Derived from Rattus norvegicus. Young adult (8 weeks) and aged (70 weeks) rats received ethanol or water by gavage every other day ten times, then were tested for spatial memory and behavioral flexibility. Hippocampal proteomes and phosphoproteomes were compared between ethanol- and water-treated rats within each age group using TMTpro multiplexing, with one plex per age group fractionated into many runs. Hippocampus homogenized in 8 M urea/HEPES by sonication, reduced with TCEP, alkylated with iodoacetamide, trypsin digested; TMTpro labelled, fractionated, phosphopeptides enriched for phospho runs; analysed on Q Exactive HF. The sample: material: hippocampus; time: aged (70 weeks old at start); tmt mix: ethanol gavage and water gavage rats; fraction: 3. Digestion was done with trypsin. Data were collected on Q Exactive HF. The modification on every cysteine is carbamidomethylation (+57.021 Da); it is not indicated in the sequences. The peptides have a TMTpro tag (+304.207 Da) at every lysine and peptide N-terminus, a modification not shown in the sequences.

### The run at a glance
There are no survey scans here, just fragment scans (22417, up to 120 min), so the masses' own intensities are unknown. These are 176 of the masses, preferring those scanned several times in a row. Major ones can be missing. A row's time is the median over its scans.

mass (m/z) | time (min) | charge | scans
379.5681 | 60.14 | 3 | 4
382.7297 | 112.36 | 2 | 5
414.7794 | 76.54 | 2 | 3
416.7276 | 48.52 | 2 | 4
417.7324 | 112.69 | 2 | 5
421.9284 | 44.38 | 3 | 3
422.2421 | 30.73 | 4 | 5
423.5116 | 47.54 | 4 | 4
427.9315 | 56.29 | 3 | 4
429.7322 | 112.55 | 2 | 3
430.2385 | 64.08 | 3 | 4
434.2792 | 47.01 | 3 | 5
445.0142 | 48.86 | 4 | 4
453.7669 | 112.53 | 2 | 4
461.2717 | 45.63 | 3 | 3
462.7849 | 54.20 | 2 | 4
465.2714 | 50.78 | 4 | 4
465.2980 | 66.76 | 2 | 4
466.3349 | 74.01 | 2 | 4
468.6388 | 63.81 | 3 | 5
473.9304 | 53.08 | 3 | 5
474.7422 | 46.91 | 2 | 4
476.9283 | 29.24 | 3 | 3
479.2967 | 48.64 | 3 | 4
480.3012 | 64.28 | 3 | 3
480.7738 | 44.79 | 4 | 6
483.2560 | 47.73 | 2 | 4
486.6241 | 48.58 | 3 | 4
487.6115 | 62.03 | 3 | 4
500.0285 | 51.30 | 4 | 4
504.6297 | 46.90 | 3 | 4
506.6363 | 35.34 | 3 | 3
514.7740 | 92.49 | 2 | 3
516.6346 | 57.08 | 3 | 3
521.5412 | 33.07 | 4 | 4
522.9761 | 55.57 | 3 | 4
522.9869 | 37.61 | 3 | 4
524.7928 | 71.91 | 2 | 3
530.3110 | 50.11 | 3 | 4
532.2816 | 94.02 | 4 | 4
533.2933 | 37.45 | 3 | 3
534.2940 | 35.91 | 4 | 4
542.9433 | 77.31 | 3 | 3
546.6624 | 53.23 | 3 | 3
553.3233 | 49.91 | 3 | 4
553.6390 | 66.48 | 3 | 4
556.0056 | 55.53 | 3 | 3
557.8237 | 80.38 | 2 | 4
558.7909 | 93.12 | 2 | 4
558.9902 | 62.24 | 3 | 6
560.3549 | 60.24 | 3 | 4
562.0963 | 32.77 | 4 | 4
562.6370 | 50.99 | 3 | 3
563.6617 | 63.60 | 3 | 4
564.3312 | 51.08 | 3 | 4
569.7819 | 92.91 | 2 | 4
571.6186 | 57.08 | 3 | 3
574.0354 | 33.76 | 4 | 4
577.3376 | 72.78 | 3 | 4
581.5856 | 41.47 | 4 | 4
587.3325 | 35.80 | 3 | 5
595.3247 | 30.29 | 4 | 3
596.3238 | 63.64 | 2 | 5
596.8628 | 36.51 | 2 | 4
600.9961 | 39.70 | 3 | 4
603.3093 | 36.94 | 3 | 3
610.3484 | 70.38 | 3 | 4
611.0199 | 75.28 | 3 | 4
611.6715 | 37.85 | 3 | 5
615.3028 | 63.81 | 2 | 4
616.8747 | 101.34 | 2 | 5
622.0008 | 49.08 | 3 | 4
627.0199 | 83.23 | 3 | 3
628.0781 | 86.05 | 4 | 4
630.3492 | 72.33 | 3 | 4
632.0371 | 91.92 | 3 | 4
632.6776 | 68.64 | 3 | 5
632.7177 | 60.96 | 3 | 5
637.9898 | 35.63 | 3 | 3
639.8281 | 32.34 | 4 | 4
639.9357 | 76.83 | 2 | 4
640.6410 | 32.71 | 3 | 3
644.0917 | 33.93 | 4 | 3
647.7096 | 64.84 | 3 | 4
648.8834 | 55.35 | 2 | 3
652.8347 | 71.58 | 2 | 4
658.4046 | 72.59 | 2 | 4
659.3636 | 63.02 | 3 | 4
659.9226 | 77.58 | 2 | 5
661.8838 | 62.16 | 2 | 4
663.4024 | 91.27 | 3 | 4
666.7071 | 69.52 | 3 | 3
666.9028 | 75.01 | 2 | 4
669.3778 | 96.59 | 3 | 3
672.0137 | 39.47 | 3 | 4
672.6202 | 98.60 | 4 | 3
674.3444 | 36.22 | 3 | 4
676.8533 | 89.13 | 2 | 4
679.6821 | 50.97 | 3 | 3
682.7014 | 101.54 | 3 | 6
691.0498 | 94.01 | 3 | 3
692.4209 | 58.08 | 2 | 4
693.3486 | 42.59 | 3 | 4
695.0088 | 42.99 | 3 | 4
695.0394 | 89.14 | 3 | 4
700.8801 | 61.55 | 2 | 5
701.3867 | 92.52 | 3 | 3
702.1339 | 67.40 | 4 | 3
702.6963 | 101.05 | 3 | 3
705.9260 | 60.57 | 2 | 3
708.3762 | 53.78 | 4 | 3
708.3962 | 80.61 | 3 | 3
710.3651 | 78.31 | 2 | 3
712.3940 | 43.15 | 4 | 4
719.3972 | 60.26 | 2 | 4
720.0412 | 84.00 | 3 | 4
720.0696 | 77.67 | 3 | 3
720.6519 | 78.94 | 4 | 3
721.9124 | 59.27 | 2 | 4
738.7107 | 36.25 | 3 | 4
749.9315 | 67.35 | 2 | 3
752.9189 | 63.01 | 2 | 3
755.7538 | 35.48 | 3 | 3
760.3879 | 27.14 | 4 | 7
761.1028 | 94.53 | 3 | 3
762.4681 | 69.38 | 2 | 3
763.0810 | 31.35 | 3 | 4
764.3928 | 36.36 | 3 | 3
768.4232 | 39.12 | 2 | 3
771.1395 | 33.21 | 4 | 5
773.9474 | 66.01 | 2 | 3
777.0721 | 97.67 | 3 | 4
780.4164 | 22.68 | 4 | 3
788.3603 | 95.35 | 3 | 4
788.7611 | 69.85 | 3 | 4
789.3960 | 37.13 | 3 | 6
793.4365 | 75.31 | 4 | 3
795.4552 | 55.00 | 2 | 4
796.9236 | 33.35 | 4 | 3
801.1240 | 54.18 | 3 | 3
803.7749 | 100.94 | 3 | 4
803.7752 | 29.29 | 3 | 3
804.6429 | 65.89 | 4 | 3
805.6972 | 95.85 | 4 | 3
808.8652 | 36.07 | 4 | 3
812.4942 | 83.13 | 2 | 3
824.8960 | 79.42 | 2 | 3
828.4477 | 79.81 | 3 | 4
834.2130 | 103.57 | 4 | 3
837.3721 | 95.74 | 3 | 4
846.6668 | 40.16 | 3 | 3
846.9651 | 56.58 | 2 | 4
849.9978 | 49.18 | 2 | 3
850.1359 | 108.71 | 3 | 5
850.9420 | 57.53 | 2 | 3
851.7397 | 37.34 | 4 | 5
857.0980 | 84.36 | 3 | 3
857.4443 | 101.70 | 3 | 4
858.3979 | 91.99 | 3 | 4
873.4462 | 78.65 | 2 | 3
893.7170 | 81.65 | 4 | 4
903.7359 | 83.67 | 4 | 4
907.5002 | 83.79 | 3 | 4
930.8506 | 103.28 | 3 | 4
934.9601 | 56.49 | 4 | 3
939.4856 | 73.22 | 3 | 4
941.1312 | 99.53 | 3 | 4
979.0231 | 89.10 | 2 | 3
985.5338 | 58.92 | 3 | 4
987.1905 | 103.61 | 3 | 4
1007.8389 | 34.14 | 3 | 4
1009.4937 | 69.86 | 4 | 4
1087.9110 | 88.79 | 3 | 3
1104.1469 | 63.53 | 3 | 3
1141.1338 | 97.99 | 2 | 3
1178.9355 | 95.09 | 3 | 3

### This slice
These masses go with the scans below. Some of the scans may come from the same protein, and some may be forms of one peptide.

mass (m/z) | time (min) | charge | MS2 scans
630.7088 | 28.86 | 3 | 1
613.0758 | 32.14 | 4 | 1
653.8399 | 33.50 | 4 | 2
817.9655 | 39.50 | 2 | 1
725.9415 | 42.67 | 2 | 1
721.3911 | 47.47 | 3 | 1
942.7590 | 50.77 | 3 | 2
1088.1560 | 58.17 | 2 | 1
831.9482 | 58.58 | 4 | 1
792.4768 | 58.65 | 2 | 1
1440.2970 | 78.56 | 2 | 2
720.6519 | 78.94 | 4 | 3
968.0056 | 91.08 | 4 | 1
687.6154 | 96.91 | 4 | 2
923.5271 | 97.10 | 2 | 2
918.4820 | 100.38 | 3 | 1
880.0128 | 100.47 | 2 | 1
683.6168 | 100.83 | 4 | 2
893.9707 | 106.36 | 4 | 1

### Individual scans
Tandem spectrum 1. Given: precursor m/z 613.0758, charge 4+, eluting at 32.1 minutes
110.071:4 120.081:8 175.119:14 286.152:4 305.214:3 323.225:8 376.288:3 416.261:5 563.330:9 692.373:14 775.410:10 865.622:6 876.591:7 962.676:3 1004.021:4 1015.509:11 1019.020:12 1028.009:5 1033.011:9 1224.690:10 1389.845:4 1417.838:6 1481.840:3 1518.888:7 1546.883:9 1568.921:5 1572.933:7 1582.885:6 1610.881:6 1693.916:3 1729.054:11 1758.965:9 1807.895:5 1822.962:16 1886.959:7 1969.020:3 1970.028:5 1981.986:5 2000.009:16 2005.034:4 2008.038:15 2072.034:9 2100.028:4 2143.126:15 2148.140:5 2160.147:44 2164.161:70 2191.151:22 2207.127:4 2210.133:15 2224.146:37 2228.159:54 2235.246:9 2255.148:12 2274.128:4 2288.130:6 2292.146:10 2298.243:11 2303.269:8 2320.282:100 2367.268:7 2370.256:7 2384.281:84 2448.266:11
Annotated peaks: 175.119 y1 +R; 416.261 y3 +IQ; 563.330 y4 +F; 692.373 y5 +E; 1481.840 b7; 1610.881 b8 +E; 1886.959 b10 +M[+15.9949]E; 286.152 y2-NH3; 775.410 y6-CH4SO; 876.591 b2-NH3; 1417.838 b7-CH4SO; 1546.883 b8-CH4SO; 1693.916 b9-CH4SO; 1822.962 b10-CH4SO; 1970.028 b11-CH4SO; 865.622 a2; 962.676 a3; 1582.885 a8; 120.081 imm. F; 305.214 cleaved tag
Possible peptides:
1. RKPM[+15.9949]SQEEM[+15.9949]EFIQR	probable, 90%
Source protein: Alpha-ketoglutarate dehydrogenase subunit 4 (Kgd4, A0A8I6GIV1)

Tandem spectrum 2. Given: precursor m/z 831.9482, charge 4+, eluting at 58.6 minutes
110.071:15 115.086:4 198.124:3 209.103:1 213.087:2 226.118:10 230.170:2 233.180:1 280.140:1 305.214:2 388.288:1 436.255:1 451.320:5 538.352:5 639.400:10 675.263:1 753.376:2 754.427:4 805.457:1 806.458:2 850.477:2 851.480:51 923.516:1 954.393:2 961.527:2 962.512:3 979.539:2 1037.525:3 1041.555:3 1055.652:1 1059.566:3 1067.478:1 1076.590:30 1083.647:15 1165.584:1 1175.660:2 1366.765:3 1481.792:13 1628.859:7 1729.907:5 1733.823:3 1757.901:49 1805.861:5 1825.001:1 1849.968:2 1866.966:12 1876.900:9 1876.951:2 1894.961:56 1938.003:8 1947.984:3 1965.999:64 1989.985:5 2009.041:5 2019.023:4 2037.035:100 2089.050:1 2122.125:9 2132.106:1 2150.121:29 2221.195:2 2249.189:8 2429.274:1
Annotated peaks: 451.320 y1 +K; 538.352 y2 +S; 639.400 y3 +T; 754.427 y4 +D; 851.480 y5 +P; 979.539 y6 +Q; 1076.590 y7 +P; 1175.660 y8 +V; 436.255 b1 +M; 1083.647 b4 +QSK; 1366.765 b7 +PGE; 1481.792 b8 +D; 1628.859 b9 +F; 1757.901 b10 +E; 1894.961 b11 +H; 1965.999 b12 +A; 2037.035 b13 +A; 2150.121 b14 +L; 2249.189 b15 +V; 961.527 y6-H2O; 962.512 y6-NH3; 1059.566 y7-NH3; 1876.951 b11-H2O; 1947.984 b12-H2O; 2019.023 b13-H2O; 2132.106 b14-H2O; 1055.652 a4; 1729.907 a10; 1866.966 a11; 1938.003 a12; 2009.041 a13; 2122.125 a14; 2221.195 a15; 198.124 internal-PQ-CO; 209.103 internal-HA; 213.087 internal-PD; 226.118 internal-PQ; 280.140 internal-HAA; 675.263 internal-PGEDFE; 110.071 imm. H; 305.214 cleaved tag
Possible peptides:
1. MQSKPGEDFEHAALVPQPDTSK	confident, 99%
Source protein: Microtubule-associated protein 2 (Map2, P15146)

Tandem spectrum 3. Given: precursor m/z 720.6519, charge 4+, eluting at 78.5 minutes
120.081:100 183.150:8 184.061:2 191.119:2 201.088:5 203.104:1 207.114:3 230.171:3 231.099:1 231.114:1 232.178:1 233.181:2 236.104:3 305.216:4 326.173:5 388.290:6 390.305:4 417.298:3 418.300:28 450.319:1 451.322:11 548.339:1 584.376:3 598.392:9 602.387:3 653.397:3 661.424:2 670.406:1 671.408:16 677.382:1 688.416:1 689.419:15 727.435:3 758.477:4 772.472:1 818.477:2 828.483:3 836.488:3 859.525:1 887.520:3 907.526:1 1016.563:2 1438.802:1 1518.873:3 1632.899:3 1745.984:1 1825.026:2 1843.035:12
Annotated peaks: 451.322 y1 +K; 598.392 y2 +F; 727.435 y3 +E; 828.483 y4 +T; 1518.873 y7 +KEE; 418.300 b1 +L; 602.387 b3 +PS; 689.419 b4 +S; 836.488 b5 +F; 907.526 b6 +A; 584.376 b3-H2O; 671.408 b4-H2O; 818.477 b5-H2O; 390.305 a1; 661.424 a4; 201.088 internal-AE; 203.104 internal-ET-CO; 231.099 internal-ET; 326.173 internal-PLD; 548.339 internal-DK; 677.382 internal-DKE; 758.477 internal-PLDK; 887.520 internal-PLDKE; 1016.563 internal-PLDKEE; 120.081 imm. F; 305.216 cleaved tag
Possible peptides:
1. LPSSFAEPLDKEETEFK	confident, 99%
Source protein: Microtubule-associated protein 2 (Map2, P15146)

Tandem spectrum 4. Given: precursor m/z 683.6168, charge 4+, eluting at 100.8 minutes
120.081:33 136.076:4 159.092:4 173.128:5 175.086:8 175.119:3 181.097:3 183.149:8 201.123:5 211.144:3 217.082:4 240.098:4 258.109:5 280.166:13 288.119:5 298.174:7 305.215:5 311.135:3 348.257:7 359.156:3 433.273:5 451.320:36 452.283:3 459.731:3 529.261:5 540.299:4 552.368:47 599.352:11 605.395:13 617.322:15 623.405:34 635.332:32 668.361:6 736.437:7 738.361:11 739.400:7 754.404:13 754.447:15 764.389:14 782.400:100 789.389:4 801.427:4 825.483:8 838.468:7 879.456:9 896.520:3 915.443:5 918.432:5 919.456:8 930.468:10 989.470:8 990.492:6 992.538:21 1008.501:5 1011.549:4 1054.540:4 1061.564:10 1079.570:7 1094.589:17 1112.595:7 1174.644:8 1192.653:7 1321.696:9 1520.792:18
Annotated peaks: 451.320 y1 +K; 552.368 y2 +T; 623.405 y3 +A; 754.447 y4 +M; 825.483 y5 +A; 896.520 y6 +A; 1011.549 y7 +D; 1112.595 y8 +T; 433.273 b1 +Q; 635.332 b3 +DS; 782.400 b4 +F; 879.456 b5 +P; 992.538 b6 +I; 1079.570 b7 +S; 1192.653 b8 +L; 1321.696 b9 +E; 1520.792 b11 +QA; 605.395 y3-H2O; 736.437 y4-H2O; 1094.589 y8-H2O; 617.322 b3-H2O; 764.389 b4-H2O; 1061.564 b7-H2O; 1174.644 b8-H2O; 754.404 a4; 173.128 internal-IS-CO; 183.149 internal-PI-CO; 201.123 internal-IS; 211.144 internal-PI; 217.082 internal-TD; 240.098 internal-EQ-H2O; 258.109 internal-EQ; 280.166 internal-PIS-H2O; 288.119 internal-TDA; 298.174 internal-PIS; 359.156 internal-TDAA; 540.299 internal-PISLE; 668.361 internal-PISLEQ; 120.081 imm. F; 305.215 cleaved tag
Possible peptides:
1. QDSFPISLEQAVTDAAMATK	confident, 99%
Source protein: Microtubule-associated protein 2 (Map2, P15146)

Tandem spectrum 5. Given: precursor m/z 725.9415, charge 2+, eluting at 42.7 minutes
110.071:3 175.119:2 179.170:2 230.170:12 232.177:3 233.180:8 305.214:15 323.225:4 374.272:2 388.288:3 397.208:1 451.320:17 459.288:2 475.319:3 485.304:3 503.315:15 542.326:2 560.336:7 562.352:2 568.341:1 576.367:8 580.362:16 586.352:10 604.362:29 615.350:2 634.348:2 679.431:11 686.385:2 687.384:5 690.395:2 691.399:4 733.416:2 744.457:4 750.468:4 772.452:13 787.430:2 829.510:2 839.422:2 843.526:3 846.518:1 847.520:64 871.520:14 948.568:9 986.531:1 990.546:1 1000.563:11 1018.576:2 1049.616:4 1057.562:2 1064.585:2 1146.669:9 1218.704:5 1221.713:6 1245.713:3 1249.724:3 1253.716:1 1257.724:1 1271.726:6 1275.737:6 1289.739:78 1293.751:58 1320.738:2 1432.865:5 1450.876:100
Annotated peaks: 451.320 y1 +K; 580.362 y2 +E; 679.431 y3 +V; 750.468 y4 +A; 847.520 y5 +P; 948.568 y6 +T; 1049.616 y7 +T; 503.315 b2 +PT; 604.362 b3 +T; 772.452 b5 +PA; 871.520 b6 +V; 1000.563 b7 +E; 562.352 y2-H2O; 829.510 y5-H2O; 485.304 b2-H2O; 586.352 b3-H2O; 374.272 a1; 475.319 a2; 576.367 a3; 744.457 a5; 843.526 a6; 1450.876 prec; 397.208 internal-PAVE; 305.214 cleaved tag
Possible peptides:
1. PTTPAVEK	confident, 99%
Source protein: Microtubule-associated protein 2 (Map2, P15146)

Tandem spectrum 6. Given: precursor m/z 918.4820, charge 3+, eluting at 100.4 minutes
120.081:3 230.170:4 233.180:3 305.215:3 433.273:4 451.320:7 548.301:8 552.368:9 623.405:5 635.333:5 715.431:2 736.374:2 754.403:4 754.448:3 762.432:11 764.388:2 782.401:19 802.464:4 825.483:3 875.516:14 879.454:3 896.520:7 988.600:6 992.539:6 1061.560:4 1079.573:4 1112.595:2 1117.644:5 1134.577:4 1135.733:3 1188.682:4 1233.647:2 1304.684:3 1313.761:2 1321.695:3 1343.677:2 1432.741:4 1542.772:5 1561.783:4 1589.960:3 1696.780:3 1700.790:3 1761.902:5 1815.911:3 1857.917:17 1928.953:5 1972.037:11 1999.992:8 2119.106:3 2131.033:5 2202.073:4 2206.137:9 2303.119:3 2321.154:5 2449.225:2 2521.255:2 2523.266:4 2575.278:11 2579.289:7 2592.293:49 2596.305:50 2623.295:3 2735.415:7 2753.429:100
Against scan 4, the neutral mass is about 21.99 Da heavier. The peaks in common include that scan's b7, b9, y1, y2, y3, y4, y5 and y6. Shifted by that mass: scan 4's y8 to 1134.577.
Annotated peaks: 451.320 y1 +K; 552.368 y2 +T; 623.405 y3 +A; 754.448 y4 +M; 825.483 y5 +A; 896.520 y6 +A; 1134.577 y8 +TD[+21.9819]; 1233.647 y9 +V; 1304.684 y10 +A; 1432.741 y11 +Q; 1561.783 y12 +E; 1761.902 y14 +SL; 1972.037 y16 +PI; 2119.106 y17 +F; 2206.137 y18 +S; 2321.154 y19 +D; 433.273 b1 +Q; 548.301 b2 +D; 635.333 b3 +S; 782.401 b4 +F; 879.454 b5 +P; 992.539 b6 +I; 1079.573 b7 +S; 1321.695 b9 +LE; 1857.917 b14; 1928.953 b15 +A; 1999.992 b16 +A; 2131.033 b17 +M; 2202.073 b18 +A; 2303.119 b19 +T; 764.388 b4-H2O; 1061.560 b7-H2O; 754.403 a4; 2753.429 prec; 120.081 imm. F; 305.215 cleaved tag
Possible peptides:
1. QDSFPISLEQAVTDAAMATK and a sodium ion in place of a proton (+21.982 Da), position not fixed by the fragments	probable, 90%
Source protein: Microtubule-associated protein 2 (Map2, P15146)

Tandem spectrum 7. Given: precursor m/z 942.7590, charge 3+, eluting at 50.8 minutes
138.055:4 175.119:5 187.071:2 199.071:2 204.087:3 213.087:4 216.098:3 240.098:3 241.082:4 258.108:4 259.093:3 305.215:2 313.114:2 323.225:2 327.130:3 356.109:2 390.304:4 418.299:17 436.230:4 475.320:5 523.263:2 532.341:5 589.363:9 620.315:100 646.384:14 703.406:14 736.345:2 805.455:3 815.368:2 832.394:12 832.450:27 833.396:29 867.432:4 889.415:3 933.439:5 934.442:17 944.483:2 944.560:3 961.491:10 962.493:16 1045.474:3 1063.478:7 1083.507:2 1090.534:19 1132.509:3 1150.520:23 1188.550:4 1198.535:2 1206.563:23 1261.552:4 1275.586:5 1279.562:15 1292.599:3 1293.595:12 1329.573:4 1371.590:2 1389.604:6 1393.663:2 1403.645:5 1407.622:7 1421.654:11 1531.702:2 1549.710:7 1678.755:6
Annotated peaks: 175.119 y1 +R; 436.230 y4 +GGF; 523.263 y5 +S; 620.315 y6 +P; 832.394 y8 +PD; 933.439 y9 +T; 418.299 b1 +I; 475.320 b2 +G; 532.341 b3 +G; 589.363 b4 +G; 646.384 b5 +G; 703.406 b6 +G; 832.450 b7 +E; 961.491 b8 +E; 1090.534 b9 +E; 1292.599 b11 +DS; 815.368 y8-NH3; 390.304 a1; 187.071 internal-GE; 213.087 internal-PD; 216.098 internal-SQ; 240.098 internal-QE-H2O; 241.082 internal-EE-H2O; 258.108 internal-QE; 259.093 internal-EE; 305.215 cleaved tag
Possible peptides:
1. IGGGGGEEEDSQQESETPDPSGGFR	confident, 99%
Source protein: Serine/threonine-protein kinase Nek9 (Nek9, A0A8I6AQL7)

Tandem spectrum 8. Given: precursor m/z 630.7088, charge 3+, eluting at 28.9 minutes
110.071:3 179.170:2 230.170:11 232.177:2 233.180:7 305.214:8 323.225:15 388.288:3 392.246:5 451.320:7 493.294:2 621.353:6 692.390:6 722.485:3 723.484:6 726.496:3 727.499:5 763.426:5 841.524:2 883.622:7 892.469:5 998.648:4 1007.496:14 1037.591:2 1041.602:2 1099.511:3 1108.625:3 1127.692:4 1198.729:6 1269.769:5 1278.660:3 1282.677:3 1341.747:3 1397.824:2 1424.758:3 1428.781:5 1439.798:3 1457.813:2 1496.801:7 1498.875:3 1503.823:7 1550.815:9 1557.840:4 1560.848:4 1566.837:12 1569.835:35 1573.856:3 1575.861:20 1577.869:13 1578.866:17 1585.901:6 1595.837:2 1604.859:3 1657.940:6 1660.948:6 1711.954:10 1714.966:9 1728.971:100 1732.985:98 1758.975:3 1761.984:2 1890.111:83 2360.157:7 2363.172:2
Annotated peaks: 451.320 y1 +K; 883.622 y2 +K; 998.648 y3 +D; 1127.692 y4 +E; 1198.729 y5 +A; 1269.769 y6 +A; 1397.824 y7 +Q; 1498.875 y8 +T; 392.246 b1 +S; 493.294 b2 +T; 621.353 b3 +Q; 692.390 b4 +A; 763.426 b5 +A; 892.469 b6 +E; 1007.496 b7 +D; 1439.798 b8 +K; 1890.111 prec; 305.214 cleaved tag
Possible peptides:
1. STQAAEDKK	probable, 90%
Source protein: Heat shock protein 75 kDa, mitochondrial (Trap1, Q5XHZ0)

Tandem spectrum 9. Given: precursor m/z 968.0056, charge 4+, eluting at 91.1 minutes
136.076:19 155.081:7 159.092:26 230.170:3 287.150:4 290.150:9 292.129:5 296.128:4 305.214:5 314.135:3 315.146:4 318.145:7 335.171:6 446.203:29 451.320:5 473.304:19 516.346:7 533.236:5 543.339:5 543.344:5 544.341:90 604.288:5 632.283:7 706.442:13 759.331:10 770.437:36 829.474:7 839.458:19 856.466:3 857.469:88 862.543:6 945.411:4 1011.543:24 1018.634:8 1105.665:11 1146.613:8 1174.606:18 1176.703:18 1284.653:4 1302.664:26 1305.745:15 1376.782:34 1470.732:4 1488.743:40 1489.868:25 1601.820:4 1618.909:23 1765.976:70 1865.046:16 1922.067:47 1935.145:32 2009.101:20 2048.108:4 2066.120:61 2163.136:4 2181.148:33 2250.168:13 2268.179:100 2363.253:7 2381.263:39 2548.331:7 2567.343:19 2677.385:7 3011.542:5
Annotated peaks: 451.320 y1 +K; 706.442 y4 +PGT; 862.543 y5 +R; 1018.634 y7 +GV; 1105.665 y8 +S; 1176.703 y9 +A; 1305.745 y10 +E; 1376.782 y11 +A; 1489.868 y12 +I; 1618.909 y13 +E; 1765.976 y14 +F; 1865.046 y15 +V; 1922.067 y16 +G; 2009.101 y17 +S; 2066.120 y18 +G; 2181.148 y19 +D; 2268.179 y20 +S; 2381.263 y21 +L; 2567.343 y22 +W; 473.304 b2 +PA; 544.341 b3 +A; 770.437 b5 +PE; 857.469 b6 +S; 1011.543 b8 +PG; 1174.606 b9 +Y; 1302.664 b10 +Q; 1488.743 b11 +W; 1601.820 b12 +L; 2048.108 y18-H2O; 2163.136 y19-H2O; 2250.168 y20-H2O; 2363.253 y21-H2O; 2677.385 y23-H2O; 839.458 b6-H2O; 1284.653 b10-H2O; 1470.732 b11-H2O; 516.346 a3; 829.474 a6; 1146.613 a9; 155.081 internal-PG; 287.150 internal-QW-CO; 292.129 internal-YQ; 314.135 internal-PES; 315.146 internal-QW; 318.145 internal-PGY; 446.203 internal-PGYQ; 632.283 internal-PGYQW; 136.076 imm. Y; 159.092 imm. W; 305.214 cleaved tag
Possible peptides:
1. PAAPESPGYQWLSDGSGVFEIAEASGVRPGTK	confident, 99%
Source protein: Heat shock protein 75 kDa, mitochondrial (Trap1, Q5XHZ0)

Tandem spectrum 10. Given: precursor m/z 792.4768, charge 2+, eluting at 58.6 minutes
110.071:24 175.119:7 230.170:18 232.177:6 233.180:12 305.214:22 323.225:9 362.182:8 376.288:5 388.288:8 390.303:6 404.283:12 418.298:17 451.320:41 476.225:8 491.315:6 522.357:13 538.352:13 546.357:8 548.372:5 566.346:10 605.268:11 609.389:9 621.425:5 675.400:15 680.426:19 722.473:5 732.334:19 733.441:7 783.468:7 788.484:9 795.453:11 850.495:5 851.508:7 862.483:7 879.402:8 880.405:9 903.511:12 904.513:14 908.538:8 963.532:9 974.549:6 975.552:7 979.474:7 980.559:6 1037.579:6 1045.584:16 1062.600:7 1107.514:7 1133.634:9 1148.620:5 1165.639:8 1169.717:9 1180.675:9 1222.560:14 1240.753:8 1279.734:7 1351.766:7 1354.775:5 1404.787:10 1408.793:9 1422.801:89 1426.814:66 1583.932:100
Annotated peaks: 451.320 y1 +K; 522.357 y2 +A; 621.425 y3 +V; 722.473 y4 +T; 851.508 y5 +E; 980.559 y6 +E; 1180.675 y8 +SI; 404.283 b1 +V; 491.315 b2 +S; 733.441 b4 +IE; 862.483 b5 +E; 963.532 b6 +T; 1062.600 b7 +V; 1133.634 b8 +A; 376.288 a1; 783.468 prec-H2O(2+); 305.214 cleaved tag
Possible peptides:
1. VSIEETVAK	confident, 99%
Source protein: Microtubule-associated protein 2 (Map2, P15146)

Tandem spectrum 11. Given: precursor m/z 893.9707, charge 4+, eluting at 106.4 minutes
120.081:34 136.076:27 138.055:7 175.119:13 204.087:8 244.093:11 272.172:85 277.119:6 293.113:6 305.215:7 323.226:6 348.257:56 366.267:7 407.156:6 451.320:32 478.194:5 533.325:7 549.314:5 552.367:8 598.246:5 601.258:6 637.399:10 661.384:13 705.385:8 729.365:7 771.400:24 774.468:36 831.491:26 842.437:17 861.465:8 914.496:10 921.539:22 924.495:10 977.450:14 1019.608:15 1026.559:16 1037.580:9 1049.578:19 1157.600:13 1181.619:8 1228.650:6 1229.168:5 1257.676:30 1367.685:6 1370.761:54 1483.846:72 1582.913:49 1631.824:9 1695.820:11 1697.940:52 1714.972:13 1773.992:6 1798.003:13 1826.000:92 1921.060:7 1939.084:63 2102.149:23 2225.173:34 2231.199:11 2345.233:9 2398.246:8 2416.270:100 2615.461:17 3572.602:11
Annotated peaks: 175.119 y1 +R; 272.172 y2 +P; 771.400 y7; 842.437 y8 +A; 1026.559 y10 +IA; 1157.600 y11 +M; 1257.676 b8; 1370.761 b9 +L; 1483.846 b10 +L; 1582.913 b11 +V; 1697.940 b12 +D; 1826.000 b13 +Q; 1939.084 b14 +I; 2102.149 b15 +Y; 2231.199 b16 +E; 2345.233 b17 +N; 2416.270 b18 +A; 1921.060 b14-H2O; 2398.246 b18-H2O; 1798.003 a13; 244.093 internal-DQ; 293.113 internal-YE; 407.156 internal-YEN; 478.194 internal-YENA; 136.076 imm. Y; 305.215 cleaved tag
Possible peptides:
1. EREPELAQLLVDQIYENAMIAAGLVDDPR	confident, 99%
Source protein: Heat shock protein 75 kDa, mitochondrial (Trap1, Q5XHZ0)

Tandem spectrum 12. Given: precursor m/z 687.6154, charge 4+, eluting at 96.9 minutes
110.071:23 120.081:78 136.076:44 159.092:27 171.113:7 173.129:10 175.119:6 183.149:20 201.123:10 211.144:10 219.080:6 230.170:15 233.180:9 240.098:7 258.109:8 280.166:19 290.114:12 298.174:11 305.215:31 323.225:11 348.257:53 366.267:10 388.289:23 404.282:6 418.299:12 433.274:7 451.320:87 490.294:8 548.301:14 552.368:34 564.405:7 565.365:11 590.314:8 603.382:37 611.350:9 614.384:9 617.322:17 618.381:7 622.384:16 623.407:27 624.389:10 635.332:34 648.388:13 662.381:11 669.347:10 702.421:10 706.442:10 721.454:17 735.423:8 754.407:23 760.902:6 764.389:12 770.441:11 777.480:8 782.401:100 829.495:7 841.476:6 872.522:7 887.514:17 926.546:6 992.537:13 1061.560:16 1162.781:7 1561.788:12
Against scan 4, the neutral mass is about 15.99 Da heavier. Shared peaks include that scan's b1, b3, b4, b6, y1, y2 and y3. Moved by the same mass: scan 4's y4 to 770.441, y5 to 841.476.
Annotated peaks: 451.320 y1 +K; 552.368 y2 +T; 623.407 y3 +A; 770.441 y4 +M[+15.9949]; 841.476 y5 +A; 433.274 b1 +Q; 548.301 b2 +D; 635.332 b3 +S; 782.401 b4 +F; 992.537 b6 +PI; 706.442 y4-CH4SO; 777.480 y5-CH4SO; 617.322 b3-H2O; 764.389 b4-H2O; 1061.560 b7-H2O; 754.407 a4; 258.109 internal-DAA; 280.166 internal-PIS-H2O; 298.174 internal-PIS; 120.081 imm. F; 305.215 cleaved tag
Possible peptides:
1. QDSFPISLEQAVTDAAM[+15.9949]ATK	confident, 99%
Source protein: Microtubule-associated protein 2 (Map2, P15146)

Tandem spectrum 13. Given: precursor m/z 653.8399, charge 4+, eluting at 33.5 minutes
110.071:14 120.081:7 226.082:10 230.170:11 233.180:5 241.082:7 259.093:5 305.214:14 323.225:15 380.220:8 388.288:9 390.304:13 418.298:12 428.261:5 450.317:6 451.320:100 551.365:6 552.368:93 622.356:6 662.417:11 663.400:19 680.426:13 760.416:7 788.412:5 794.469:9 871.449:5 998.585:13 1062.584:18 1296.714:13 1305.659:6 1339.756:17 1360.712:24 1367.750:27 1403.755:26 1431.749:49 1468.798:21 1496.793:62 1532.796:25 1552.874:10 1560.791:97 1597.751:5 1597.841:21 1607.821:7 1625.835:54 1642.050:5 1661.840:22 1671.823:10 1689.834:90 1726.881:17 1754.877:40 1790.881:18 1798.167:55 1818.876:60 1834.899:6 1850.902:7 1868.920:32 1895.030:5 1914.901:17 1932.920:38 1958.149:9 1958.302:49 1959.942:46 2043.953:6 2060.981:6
Annotated peaks: 451.320 y1 +K; 552.368 y2 +T; 680.426 y3 +Q; 794.469 y4 +N; 418.298 b1 +I; 622.356 b3 +M[+15.9949]G; 1062.584 b6 +FHR; 1360.712 b10; 1431.749 b11 +A; 1560.791 b12 +E; 1689.834 b13 +E; 1818.876 b14 +E; 1932.920 b15 +N; 2060.981 b16 +Q; 662.417 y3-H2O; 663.400 y3-NH3; 998.585 b6-CH4SO; 1296.714 b10-CH4SO; 1367.750 b11-CH4SO; 1496.793 b12-CH4SO; 1625.835 b13-CH4SO; 1671.823 b13-H2O; 1754.877 b14-CH4SO; 1868.920 b15-CH4SO; 1914.901 b15-H2O; 2043.953 b16-NH3; 390.304 a1; 1403.755 a11; 1532.796 a12; 1661.840 a13; 1790.881 a14; 871.449 prec(3+); 241.082 internal-EE-H2O; 259.093 internal-EE; 110.071 imm. H; 120.081 imm. F; 305.214 cleaved tag
Possible peptides:
1. IM[+15.9949]GFHRPGSGAEEENQTK	confident, 99%
Source protein: Guided entry of tail-anchored proteins factor CAMLG (Camlg, Q6DGG9)

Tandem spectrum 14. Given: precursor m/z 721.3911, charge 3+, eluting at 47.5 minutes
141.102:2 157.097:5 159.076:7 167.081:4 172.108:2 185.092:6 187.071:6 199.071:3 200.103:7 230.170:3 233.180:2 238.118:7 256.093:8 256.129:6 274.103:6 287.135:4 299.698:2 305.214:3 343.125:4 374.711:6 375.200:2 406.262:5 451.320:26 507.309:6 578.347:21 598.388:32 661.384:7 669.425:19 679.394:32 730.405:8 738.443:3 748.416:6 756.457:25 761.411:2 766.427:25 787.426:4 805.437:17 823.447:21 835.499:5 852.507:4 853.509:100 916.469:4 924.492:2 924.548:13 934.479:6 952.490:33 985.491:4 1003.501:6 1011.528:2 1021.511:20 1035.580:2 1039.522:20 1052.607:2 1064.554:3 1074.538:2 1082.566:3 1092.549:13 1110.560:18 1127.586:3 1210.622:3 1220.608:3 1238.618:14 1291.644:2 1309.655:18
Annotated peaks: 451.320 y1 +K; 598.388 y2 +F; 299.698 y2(2+); 669.425 y3 +A; 756.457 y4 +S; 853.509 y5 +P; 924.548 y6 +A; 1052.607 y7 +Q; 406.262 b1 +T; 507.309 b2 +T; 578.347 b3 +A; 679.394 b4 +T; 766.427 b5 +S; 823.447 b6 +G; 952.490 b7 +E; 1039.522 b8 +S; 1110.560 b9 +A; 1238.618 b10 +Q; 1309.655 b11 +A; 738.443 y4-H2O; 835.499 y5-H2O; 1035.580 y7-NH3; 661.384 b4-H2O; 748.416 b5-H2O; 805.437 b6-H2O; 934.479 b7-H2O; 1021.511 b8-H2O; 1092.549 b9-H2O; 1220.608 b10-H2O; 1291.644 b11-H2O; 924.492 a7; 1011.528 a8; 1082.566 a9; 1210.622 a10; 157.097 internal-PS-CO; 159.076 internal-SA; 167.081 internal-PS-H2O; 172.108 internal-AQ-CO; 185.092 internal-PS; 187.071 internal-GE; 200.103 internal-AQ; 238.118 internal-APS-H2O; 256.093 internal-SGE-H2O; 256.129 internal-APS; 274.103 internal-SGE; 287.135 internal-SAQ; 305.214 cleaved tag
Possible peptides:
1. TTATSGESAQAPSAFK	confident, 99%
Source protein: Microtubule-associated protein 2 (Map2, P15146)

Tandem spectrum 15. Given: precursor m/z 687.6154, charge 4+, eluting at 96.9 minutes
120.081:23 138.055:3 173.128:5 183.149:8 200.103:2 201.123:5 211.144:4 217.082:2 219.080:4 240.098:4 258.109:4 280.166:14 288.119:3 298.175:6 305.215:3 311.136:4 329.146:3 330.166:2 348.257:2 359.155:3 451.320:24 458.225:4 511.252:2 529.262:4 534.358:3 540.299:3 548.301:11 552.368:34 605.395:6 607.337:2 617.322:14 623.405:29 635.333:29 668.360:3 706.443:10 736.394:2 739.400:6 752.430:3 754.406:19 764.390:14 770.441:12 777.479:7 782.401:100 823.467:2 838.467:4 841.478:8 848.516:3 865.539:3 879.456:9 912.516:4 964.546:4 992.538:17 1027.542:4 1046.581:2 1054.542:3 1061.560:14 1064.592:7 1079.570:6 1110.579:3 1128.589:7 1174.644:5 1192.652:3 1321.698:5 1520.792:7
The same precursor as scan 12 and at about the same time. Shared peaks include that scan's b3, b4, b6, y1, y2, y3, y4 and y5.
Annotated peaks: 451.320 y1 +K; 552.368 y2 +T; 623.405 y3 +A; 770.441 y4 +M[+15.9949]; 841.478 y5 +A; 912.516 y6 +A; 1027.542 y7 +D; 1128.589 y8 +T; 548.301 b2 +QD; 635.333 b3 +S; 782.401 b4 +F; 879.456 b5 +P; 992.538 b6 +I; 1079.570 b7 +S; 1192.652 b8 +L; 1321.698 b9 +E; 1520.792 b11 +QA; 534.358 y2-H2O; 605.395 y3-H2O; 706.443 y4-CH4SO; 752.430 y4-H2O; 777.479 y5-CH4SO; 823.467 y5-H2O; 848.516 y6-CH4SO; 1064.592 y8-CH4SO; 1110.579 y8-H2O; 617.322 b3-H2O; 764.390 b4-H2O; 1061.560 b7-H2O; 1174.644 b8-H2O; 607.337 a3; 754.406 a4; 964.546 a6; 173.128 internal-IS-CO; 183.149 internal-PI-CO; 200.103 internal-QA; 201.123 internal-IS; 211.144 internal-PI; 217.082 internal-TD; 219.080 internal-AM[+15.9949]; 240.098 internal-EQ-H2O; 258.109 internal-EQ; 280.166 internal-PIS-H2O; 288.119 internal-TDA; 298.175 internal-PIS; 311.136 internal-EQA-H2O; 329.146 internal-EQA; 330.166 internal-SLE; 359.155 internal-TDAA; 458.225 internal-SLEQ; 540.299 internal-PISLE; 668.360 internal-PISLEQ; 120.081 imm. F; 305.215 cleaved tag
Possible peptides:
1. QDSFPISLEQAVTDAAM[+15.9949]ATK	confident, 99%
Source protein: Microtubule-associated protein 2 (Map2, P15146)

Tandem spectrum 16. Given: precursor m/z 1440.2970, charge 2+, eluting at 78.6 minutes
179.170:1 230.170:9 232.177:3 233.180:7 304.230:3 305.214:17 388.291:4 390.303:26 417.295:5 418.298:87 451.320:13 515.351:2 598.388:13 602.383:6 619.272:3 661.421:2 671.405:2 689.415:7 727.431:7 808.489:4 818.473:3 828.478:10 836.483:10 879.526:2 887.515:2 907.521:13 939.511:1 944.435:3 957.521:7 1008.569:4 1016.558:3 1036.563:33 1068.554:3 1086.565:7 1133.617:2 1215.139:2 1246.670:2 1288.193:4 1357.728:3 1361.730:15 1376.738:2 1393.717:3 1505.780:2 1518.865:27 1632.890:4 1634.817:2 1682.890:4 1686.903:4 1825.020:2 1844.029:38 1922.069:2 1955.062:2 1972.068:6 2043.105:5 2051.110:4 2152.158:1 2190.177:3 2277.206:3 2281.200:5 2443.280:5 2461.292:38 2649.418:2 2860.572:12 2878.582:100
Same neutral mass as scan 3, at another charge and at about the same time. Recurring here: scan 3's b4, b5, b6, y1, y2, y3, y4 and y7.
Annotated peaks: 451.320 y1 +K; 598.388 y2 +F; 727.431 y3 +E; 828.478 y4 +T; 957.521 y5 +E; 1086.565 y6 +E; 1518.865 y7 +K; 1844.029 y10 +PLD; 418.298 b1 +L; 515.351 b2 +P; 602.383 b3 +S; 689.415 b4 +S; 836.483 b5 +F; 907.521 b6 +A; 1036.563 b7 +E; 1133.617 b8 +P; 1361.730 b10 +LD; 1215.139 b16(2+); 939.511 y5-H2O; 1068.554 y6-H2O; 1955.062 y11-H2O; 671.405 b4-H2O; 818.473 b5-H2O; 390.303 a1; 661.421 a4; 808.489 a5; 879.526 a6; 1008.569 a7; 619.272 internal-PSSFAE; 887.515 internal-PLDKE; 1016.558 internal-PLDKEE; 305.214 cleaved tag
Possible peptides:
1. LPSSFAEPLDKEETEFK	confident, 99%
Source protein: Microtubule-associated protein 2 (Map2, P15146)

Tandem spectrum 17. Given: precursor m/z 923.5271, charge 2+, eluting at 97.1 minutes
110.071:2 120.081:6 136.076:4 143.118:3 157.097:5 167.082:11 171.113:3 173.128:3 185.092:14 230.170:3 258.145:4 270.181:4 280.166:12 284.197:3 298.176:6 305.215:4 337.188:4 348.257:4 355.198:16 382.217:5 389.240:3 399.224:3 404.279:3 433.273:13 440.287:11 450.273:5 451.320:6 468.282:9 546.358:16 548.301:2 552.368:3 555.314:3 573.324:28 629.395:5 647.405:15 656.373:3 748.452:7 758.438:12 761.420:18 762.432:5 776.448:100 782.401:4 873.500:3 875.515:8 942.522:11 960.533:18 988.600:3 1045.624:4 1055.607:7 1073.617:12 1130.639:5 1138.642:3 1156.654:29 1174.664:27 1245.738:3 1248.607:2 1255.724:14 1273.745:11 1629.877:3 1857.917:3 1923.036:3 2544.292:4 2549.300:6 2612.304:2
Annotated peaks: 389.240 y4; 573.324 y6 +PS; 433.273 b1 +Q; 546.358 b2 +I; 647.405 b3 +T; 776.448 b4 +E; 873.500 b5 +P; 960.533 b6 +S; 1073.617 b7 +I; 1174.664 b8 +T; 258.145 y3-H2O; 555.314 y6-H2O; 629.395 b3-H2O; 758.438 b4-H2O; 942.522 b6-H2O; 1055.607 b7-H2O; 1156.654 b8-H2O; 1255.724 b9-H2O; 748.452 a4; 1045.624 a7; 143.118 internal-IG-CO; 157.097 internal-PS-CO; 167.082 internal-PS-H2O; 171.113 internal-IG; 185.092 internal-PS; 280.166 internal-PSI-H2O; 284.197 internal-IGL; 298.176 internal-PSI; 355.198 internal-PSIG; 399.224 internal-PSIT; 468.282 internal-PSIGL; 305.215 cleaved tag
Possible peptides:
1. QITEPSITVPSIGLS	confident, 99%
Source protein: Microtubule-associated protein 2 (Map2, P15146)

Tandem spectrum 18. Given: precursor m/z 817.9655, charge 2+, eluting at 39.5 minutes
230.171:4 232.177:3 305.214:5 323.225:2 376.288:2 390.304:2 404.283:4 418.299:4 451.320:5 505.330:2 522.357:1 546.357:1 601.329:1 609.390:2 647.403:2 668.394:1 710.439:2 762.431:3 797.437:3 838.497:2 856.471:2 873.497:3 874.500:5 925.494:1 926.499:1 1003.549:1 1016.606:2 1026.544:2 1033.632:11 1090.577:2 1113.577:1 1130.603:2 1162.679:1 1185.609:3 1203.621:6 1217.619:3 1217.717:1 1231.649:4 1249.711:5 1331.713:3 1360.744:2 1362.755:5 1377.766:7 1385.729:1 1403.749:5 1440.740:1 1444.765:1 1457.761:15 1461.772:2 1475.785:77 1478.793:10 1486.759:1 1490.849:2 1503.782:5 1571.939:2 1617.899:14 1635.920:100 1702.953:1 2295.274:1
Annotated peaks: 451.320 y1 +K; 522.357 y2 +A; 609.390 y3 +S; 710.439 y4 +T; 838.497 y5 +Q; 1130.603 y7 +YE; 1231.649 y8 +T; 404.283 b1 +V; 505.330 b2 +T; 668.394 b3 +Y; 797.437 b4 +E; 925.494 b5 +Q; 1026.544 b6 +T; 1113.577 b7 +S; 376.288 a1; 305.214 cleaved tag; 926.499 b5 M+1
Possible peptides:
1. VTYEQTSAK	probable, 90%
Source protein: Microtubule-associated protein 2 (Map2, P15146)

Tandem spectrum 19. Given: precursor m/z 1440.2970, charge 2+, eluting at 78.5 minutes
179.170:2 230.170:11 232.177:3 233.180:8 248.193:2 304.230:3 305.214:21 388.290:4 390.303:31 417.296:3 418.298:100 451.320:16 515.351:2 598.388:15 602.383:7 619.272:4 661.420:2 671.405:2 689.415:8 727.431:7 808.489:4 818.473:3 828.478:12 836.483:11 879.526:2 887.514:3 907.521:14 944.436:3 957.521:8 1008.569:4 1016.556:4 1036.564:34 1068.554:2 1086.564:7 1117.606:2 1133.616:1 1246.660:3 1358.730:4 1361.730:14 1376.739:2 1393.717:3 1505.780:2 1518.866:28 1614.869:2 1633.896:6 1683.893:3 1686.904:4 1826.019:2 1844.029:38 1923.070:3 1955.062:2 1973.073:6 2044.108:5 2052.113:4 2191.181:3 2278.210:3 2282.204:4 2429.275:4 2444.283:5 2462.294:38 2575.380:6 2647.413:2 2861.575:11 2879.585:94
Same precursor as scan 16 and at about the same time. Shared peaks include that scan's y1, y2, y3, y4, y5, y6, y7 and y10.
Annotated peaks: 451.320 y1 +K; 598.388 y2 +F; 727.431 y3 +E; 828.478 y4 +T; 957.521 y5 +E; 1086.564 y6 +E; 1518.866 y7 +K; 1633.896 y8 +D; 1844.029 y10 +PL; 1973.073 y11 +E; 2044.108 y12 +A; 2191.181 y13 +F; 2278.210 y14 +S; 2462.294 y16 +PS; 418.298 b1 +L; 515.351 b2 +P; 602.383 b3 +S; 689.415 b4 +S; 836.483 b5 +F; 907.521 b6 +A; 1036.564 b7 +E; 1133.616 b8 +P; 1361.730 b10 +LD; 1923.070 b12 +KE; 2052.113 b13 +E; 2282.204 b15 +TE; 2429.275 b16 +F; 1068.554 y6-H2O; 1826.019 y10-H2O; 1955.062 y11-H2O; 2444.283 y16-H2O; 671.405 b4-H2O; 818.473 b5-H2O; 390.303 a1; 661.420 a4; 808.489 a5; 879.526 a6; 1008.569 a7; 2879.585 prec; 619.272 internal-PSSFAE; 887.514 internal-PLDKE; 1016.556 internal-PLDKEE; 305.214 cleaved tag
Possible peptides:
1. LPSSFAEPLDKEETEFK	confident, 99%
Source protein: Microtubule-associated protein 2 (Map2, P15146)

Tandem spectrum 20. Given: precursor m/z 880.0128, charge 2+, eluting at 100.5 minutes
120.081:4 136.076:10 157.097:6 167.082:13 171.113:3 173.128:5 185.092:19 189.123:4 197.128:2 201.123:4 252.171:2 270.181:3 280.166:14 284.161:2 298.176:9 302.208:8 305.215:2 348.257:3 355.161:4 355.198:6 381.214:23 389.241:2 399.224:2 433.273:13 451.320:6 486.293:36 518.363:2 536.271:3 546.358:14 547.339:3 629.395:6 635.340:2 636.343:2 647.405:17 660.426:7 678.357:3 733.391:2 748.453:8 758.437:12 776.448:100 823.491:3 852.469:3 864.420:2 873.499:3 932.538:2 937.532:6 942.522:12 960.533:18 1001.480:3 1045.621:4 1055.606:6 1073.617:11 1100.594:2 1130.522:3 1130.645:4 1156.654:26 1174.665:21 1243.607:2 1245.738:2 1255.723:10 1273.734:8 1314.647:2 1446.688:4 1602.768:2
Against scan 17, this peptide measures about 87.03 Da lighter. The peaks in common include that scan's b1, b2, b3, b4, b5, b6, b7 and b8. Moved by the same mass: scan 17's y4 to 302.208 (y3 here), y6 to 486.293 (y5 here).
Annotated peaks: 189.123 y2 +GL; 302.208 y3 +I; 389.241 y4 +S; 486.293 y5 +P; 433.273 b1 +Q; 546.358 b2 +I; 647.405 b3 +T; 776.448 b4 +E; 873.499 b5 +P; 960.533 b6 +S; 1073.617 b7 +I; 1174.665 b8 +T; 1273.734 b9 +V; 171.113 y2-H2O; 629.395 b3-H2O; 758.437 b4-H2O; 942.522 b6-H2O; 1055.606 b7-H2O; 1156.654 b8-H2O; 1255.723 b9-H2O; 518.363 a2; 748.453 a4; 932.538 a6; 1045.621 a7; 1245.738 a9; 157.097 internal-PS-CO; 167.082 internal-PS-H2O; 173.128 internal-SI-CO; 185.092 internal-PS; 197.128 internal-VP; 201.123 internal-SI; 280.166 internal-PSI-H2O; 284.161 internal-VPS; 298.176 internal-PSI; 355.198 internal-PSIG; 399.224 internal-PSIT; 305.215 cleaved tag
Possible peptides:
1. QITEPSITVPSIGL	confident, 99%
Source protein: Microtubule-associated protein 2 (Map2, P15146)

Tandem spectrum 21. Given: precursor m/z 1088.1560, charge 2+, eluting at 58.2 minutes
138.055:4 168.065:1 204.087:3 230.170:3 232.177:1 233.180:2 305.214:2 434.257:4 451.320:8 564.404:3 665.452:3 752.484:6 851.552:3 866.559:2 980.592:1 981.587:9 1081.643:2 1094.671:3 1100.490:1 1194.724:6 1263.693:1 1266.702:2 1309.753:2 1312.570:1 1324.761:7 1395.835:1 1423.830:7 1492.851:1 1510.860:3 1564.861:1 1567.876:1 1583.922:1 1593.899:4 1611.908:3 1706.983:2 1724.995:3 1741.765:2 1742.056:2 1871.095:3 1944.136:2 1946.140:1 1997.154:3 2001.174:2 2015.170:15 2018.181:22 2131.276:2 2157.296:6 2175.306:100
Annotated peaks: 451.320 y1 +K; 564.404 y2 +L; 665.452 y3 +T; 752.484 y4 +S; 851.552 y5 +V; 980.592 y6 +E; 1081.643 y7 +T; 1194.724 y8 +L; 1309.753 y9 +D; 1742.056 y10 +K; 434.257 b1 +E; 866.559 b2 +K; 981.587 b3 +D; 1094.671 b4 +L; 1324.761 b6 +TE; 1423.830 b7 +V; 1510.860 b8 +S; 1611.908 b9 +T; 1724.995 b10 +L; 1492.851 b8-H2O; 1593.899 b9-H2O; 1706.983 b10-H2O; 1395.835 a7; 1583.922 a9; 2175.306 prec; 305.214 cleaved tag
Possible peptides:
1. EKDLTEVSTLK	confident, 99%
Source protein: DCC-interacting protein 13-beta (Appl2, B4F779)

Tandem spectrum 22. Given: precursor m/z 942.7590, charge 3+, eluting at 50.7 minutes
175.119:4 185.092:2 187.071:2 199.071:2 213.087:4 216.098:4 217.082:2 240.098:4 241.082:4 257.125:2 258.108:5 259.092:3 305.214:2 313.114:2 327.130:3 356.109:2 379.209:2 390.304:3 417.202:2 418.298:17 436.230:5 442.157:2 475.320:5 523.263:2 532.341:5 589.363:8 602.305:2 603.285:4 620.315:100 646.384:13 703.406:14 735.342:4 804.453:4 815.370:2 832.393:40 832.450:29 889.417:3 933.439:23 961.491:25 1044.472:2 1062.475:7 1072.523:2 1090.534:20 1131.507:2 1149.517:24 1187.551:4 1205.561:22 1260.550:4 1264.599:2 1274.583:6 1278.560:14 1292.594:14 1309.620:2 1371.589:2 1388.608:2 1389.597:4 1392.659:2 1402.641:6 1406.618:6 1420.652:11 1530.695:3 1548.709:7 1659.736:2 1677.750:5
The same precursor as scan 7 and at about the same time. The peaks in common include that scan's b9, b11, y1, y4, y5, y6, y8 and y9.
Annotated peaks: 175.119 y1 +R; 379.209 y3 +GF; 436.230 y4 +G; 523.263 y5 +S; 620.315 y6 +P; 735.342 y7 +D; 832.393 y8 +P; 933.439 y9 +T; 1062.475 y10 +E; 1149.517 y11 +S; 1278.560 y12 +E; 1406.618 y13 +Q; 418.298 b1 +I; 475.320 b2 +G; 532.341 b3 +G; 589.363 b4 +G; 646.384 b5 +G; 703.406 b6 +G; 832.450 b7 +E; 961.491 b8 +E; 1090.534 b9 +E; 1205.561 b10 +D; 1292.594 b11 +S; 1420.652 b12 +Q; 1548.709 b13 +Q; 1677.750 b14 +E; 602.305 y6-H2O; 603.285 y6-NH3; 815.370 y8-NH3; 1044.472 y10-H2O; 1131.507 y11-H2O; 1260.550 y12-H2O; 1388.608 y13-H2O; 1389.597 y13-NH3; 1072.523 b9-H2O; 1187.551 b10-H2O; 1274.583 b11-H2O; 1402.641 b12-H2O; 1530.695 b13-H2O; 1659.736 b14-H2O; 390.304 a1; 804.453 a7; 1264.599 a11; 1392.659 a12; 185.092 internal-PS; 187.071 internal-GE; 199.071 internal-ES-H2O; 213.087 internal-PD; 216.098 internal-SQ; 217.082 internal-ES; 240.098 internal-QE-H2O; 241.082 internal-EE-H2O; 257.125 internal-QQ; 258.108 internal-QE; 259.092 internal-EE; 305.214 cleaved tag
Possible peptides:
1. IGGGGGEEEDSQQESETPDPSGGFR	confident, 99%
Source protein: Serine/threonine-protein kinase Nek9 (Nek9, A0A8I6AQL7)

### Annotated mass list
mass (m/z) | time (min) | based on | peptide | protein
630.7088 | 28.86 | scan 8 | STQAAEDKK | Trap1
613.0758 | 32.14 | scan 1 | RKPM[+15.9949]SQEEM[+15.9949]EFIQR | Kgd4
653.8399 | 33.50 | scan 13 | IM[+15.9949]GFHRPGSGAEEENQTK | Camlg
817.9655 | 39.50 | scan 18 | VTYEQTSAK | Map2
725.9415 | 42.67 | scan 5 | PTTPAVEK | Map2
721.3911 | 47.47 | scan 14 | TTATSGESAQAPSAFK | Map2
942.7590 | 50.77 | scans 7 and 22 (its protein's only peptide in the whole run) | IGGGGGEEEDSQQESETPDPSGGFR | Nek9 (rests on one peptide)
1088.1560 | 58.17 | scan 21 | EKDLTEVSTLK | Appl2
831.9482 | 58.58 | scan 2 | MQSKPGEDFEHAALVPQPDTSK | Map2
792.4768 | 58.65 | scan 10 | VSIEETVAK | Map2
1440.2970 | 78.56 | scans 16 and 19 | LPSSFAEPLDKEETEFK | Map2
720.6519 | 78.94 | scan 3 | LPSSFAEPLDKEETEFK | Map2
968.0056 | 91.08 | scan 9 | PAAPESPGYQWLSDGSGVFEIAEASGVRPGTK | Trap1
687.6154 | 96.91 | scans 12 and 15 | QDSFPISLEQAVTDAAM[+15.9949]ATK | Map2
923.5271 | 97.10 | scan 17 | QITEPSITVPSIGLS | Map2
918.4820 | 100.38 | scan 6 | QDSFPISLEQAVTDAAMATK plus a sodium ion in place of a proton (+21.982 Da), site not determined | Map2
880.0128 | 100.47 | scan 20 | QITEPSITVPSIGL | Map2
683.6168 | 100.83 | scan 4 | QDSFPISLEQAVTDAAMATK | Map2
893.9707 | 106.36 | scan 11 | EREPELAQLLVDQIYENAMIAAGLVDDPR | Trap1

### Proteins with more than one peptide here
- Scans 2, 3, 4, 5, 6, 10, 12, 14, 15, 16, 17, 18, 19 and 20: 9 peptides of Microtubule-associated protein 2 (Map2, P15146). These scans cover residues 167-205, 239-253, 448-456, 496-515, 751-758, 997-1005 and 1513-1528 of its 1861 residues.
- Scans 8, 9 and 11: 3 peptides of Heat shock protein 75 kDa, mitochondrial (Trap1, Q5XHZ0). These scans cover residues 61-69, 223-254 and 661-689 of its 706 residues.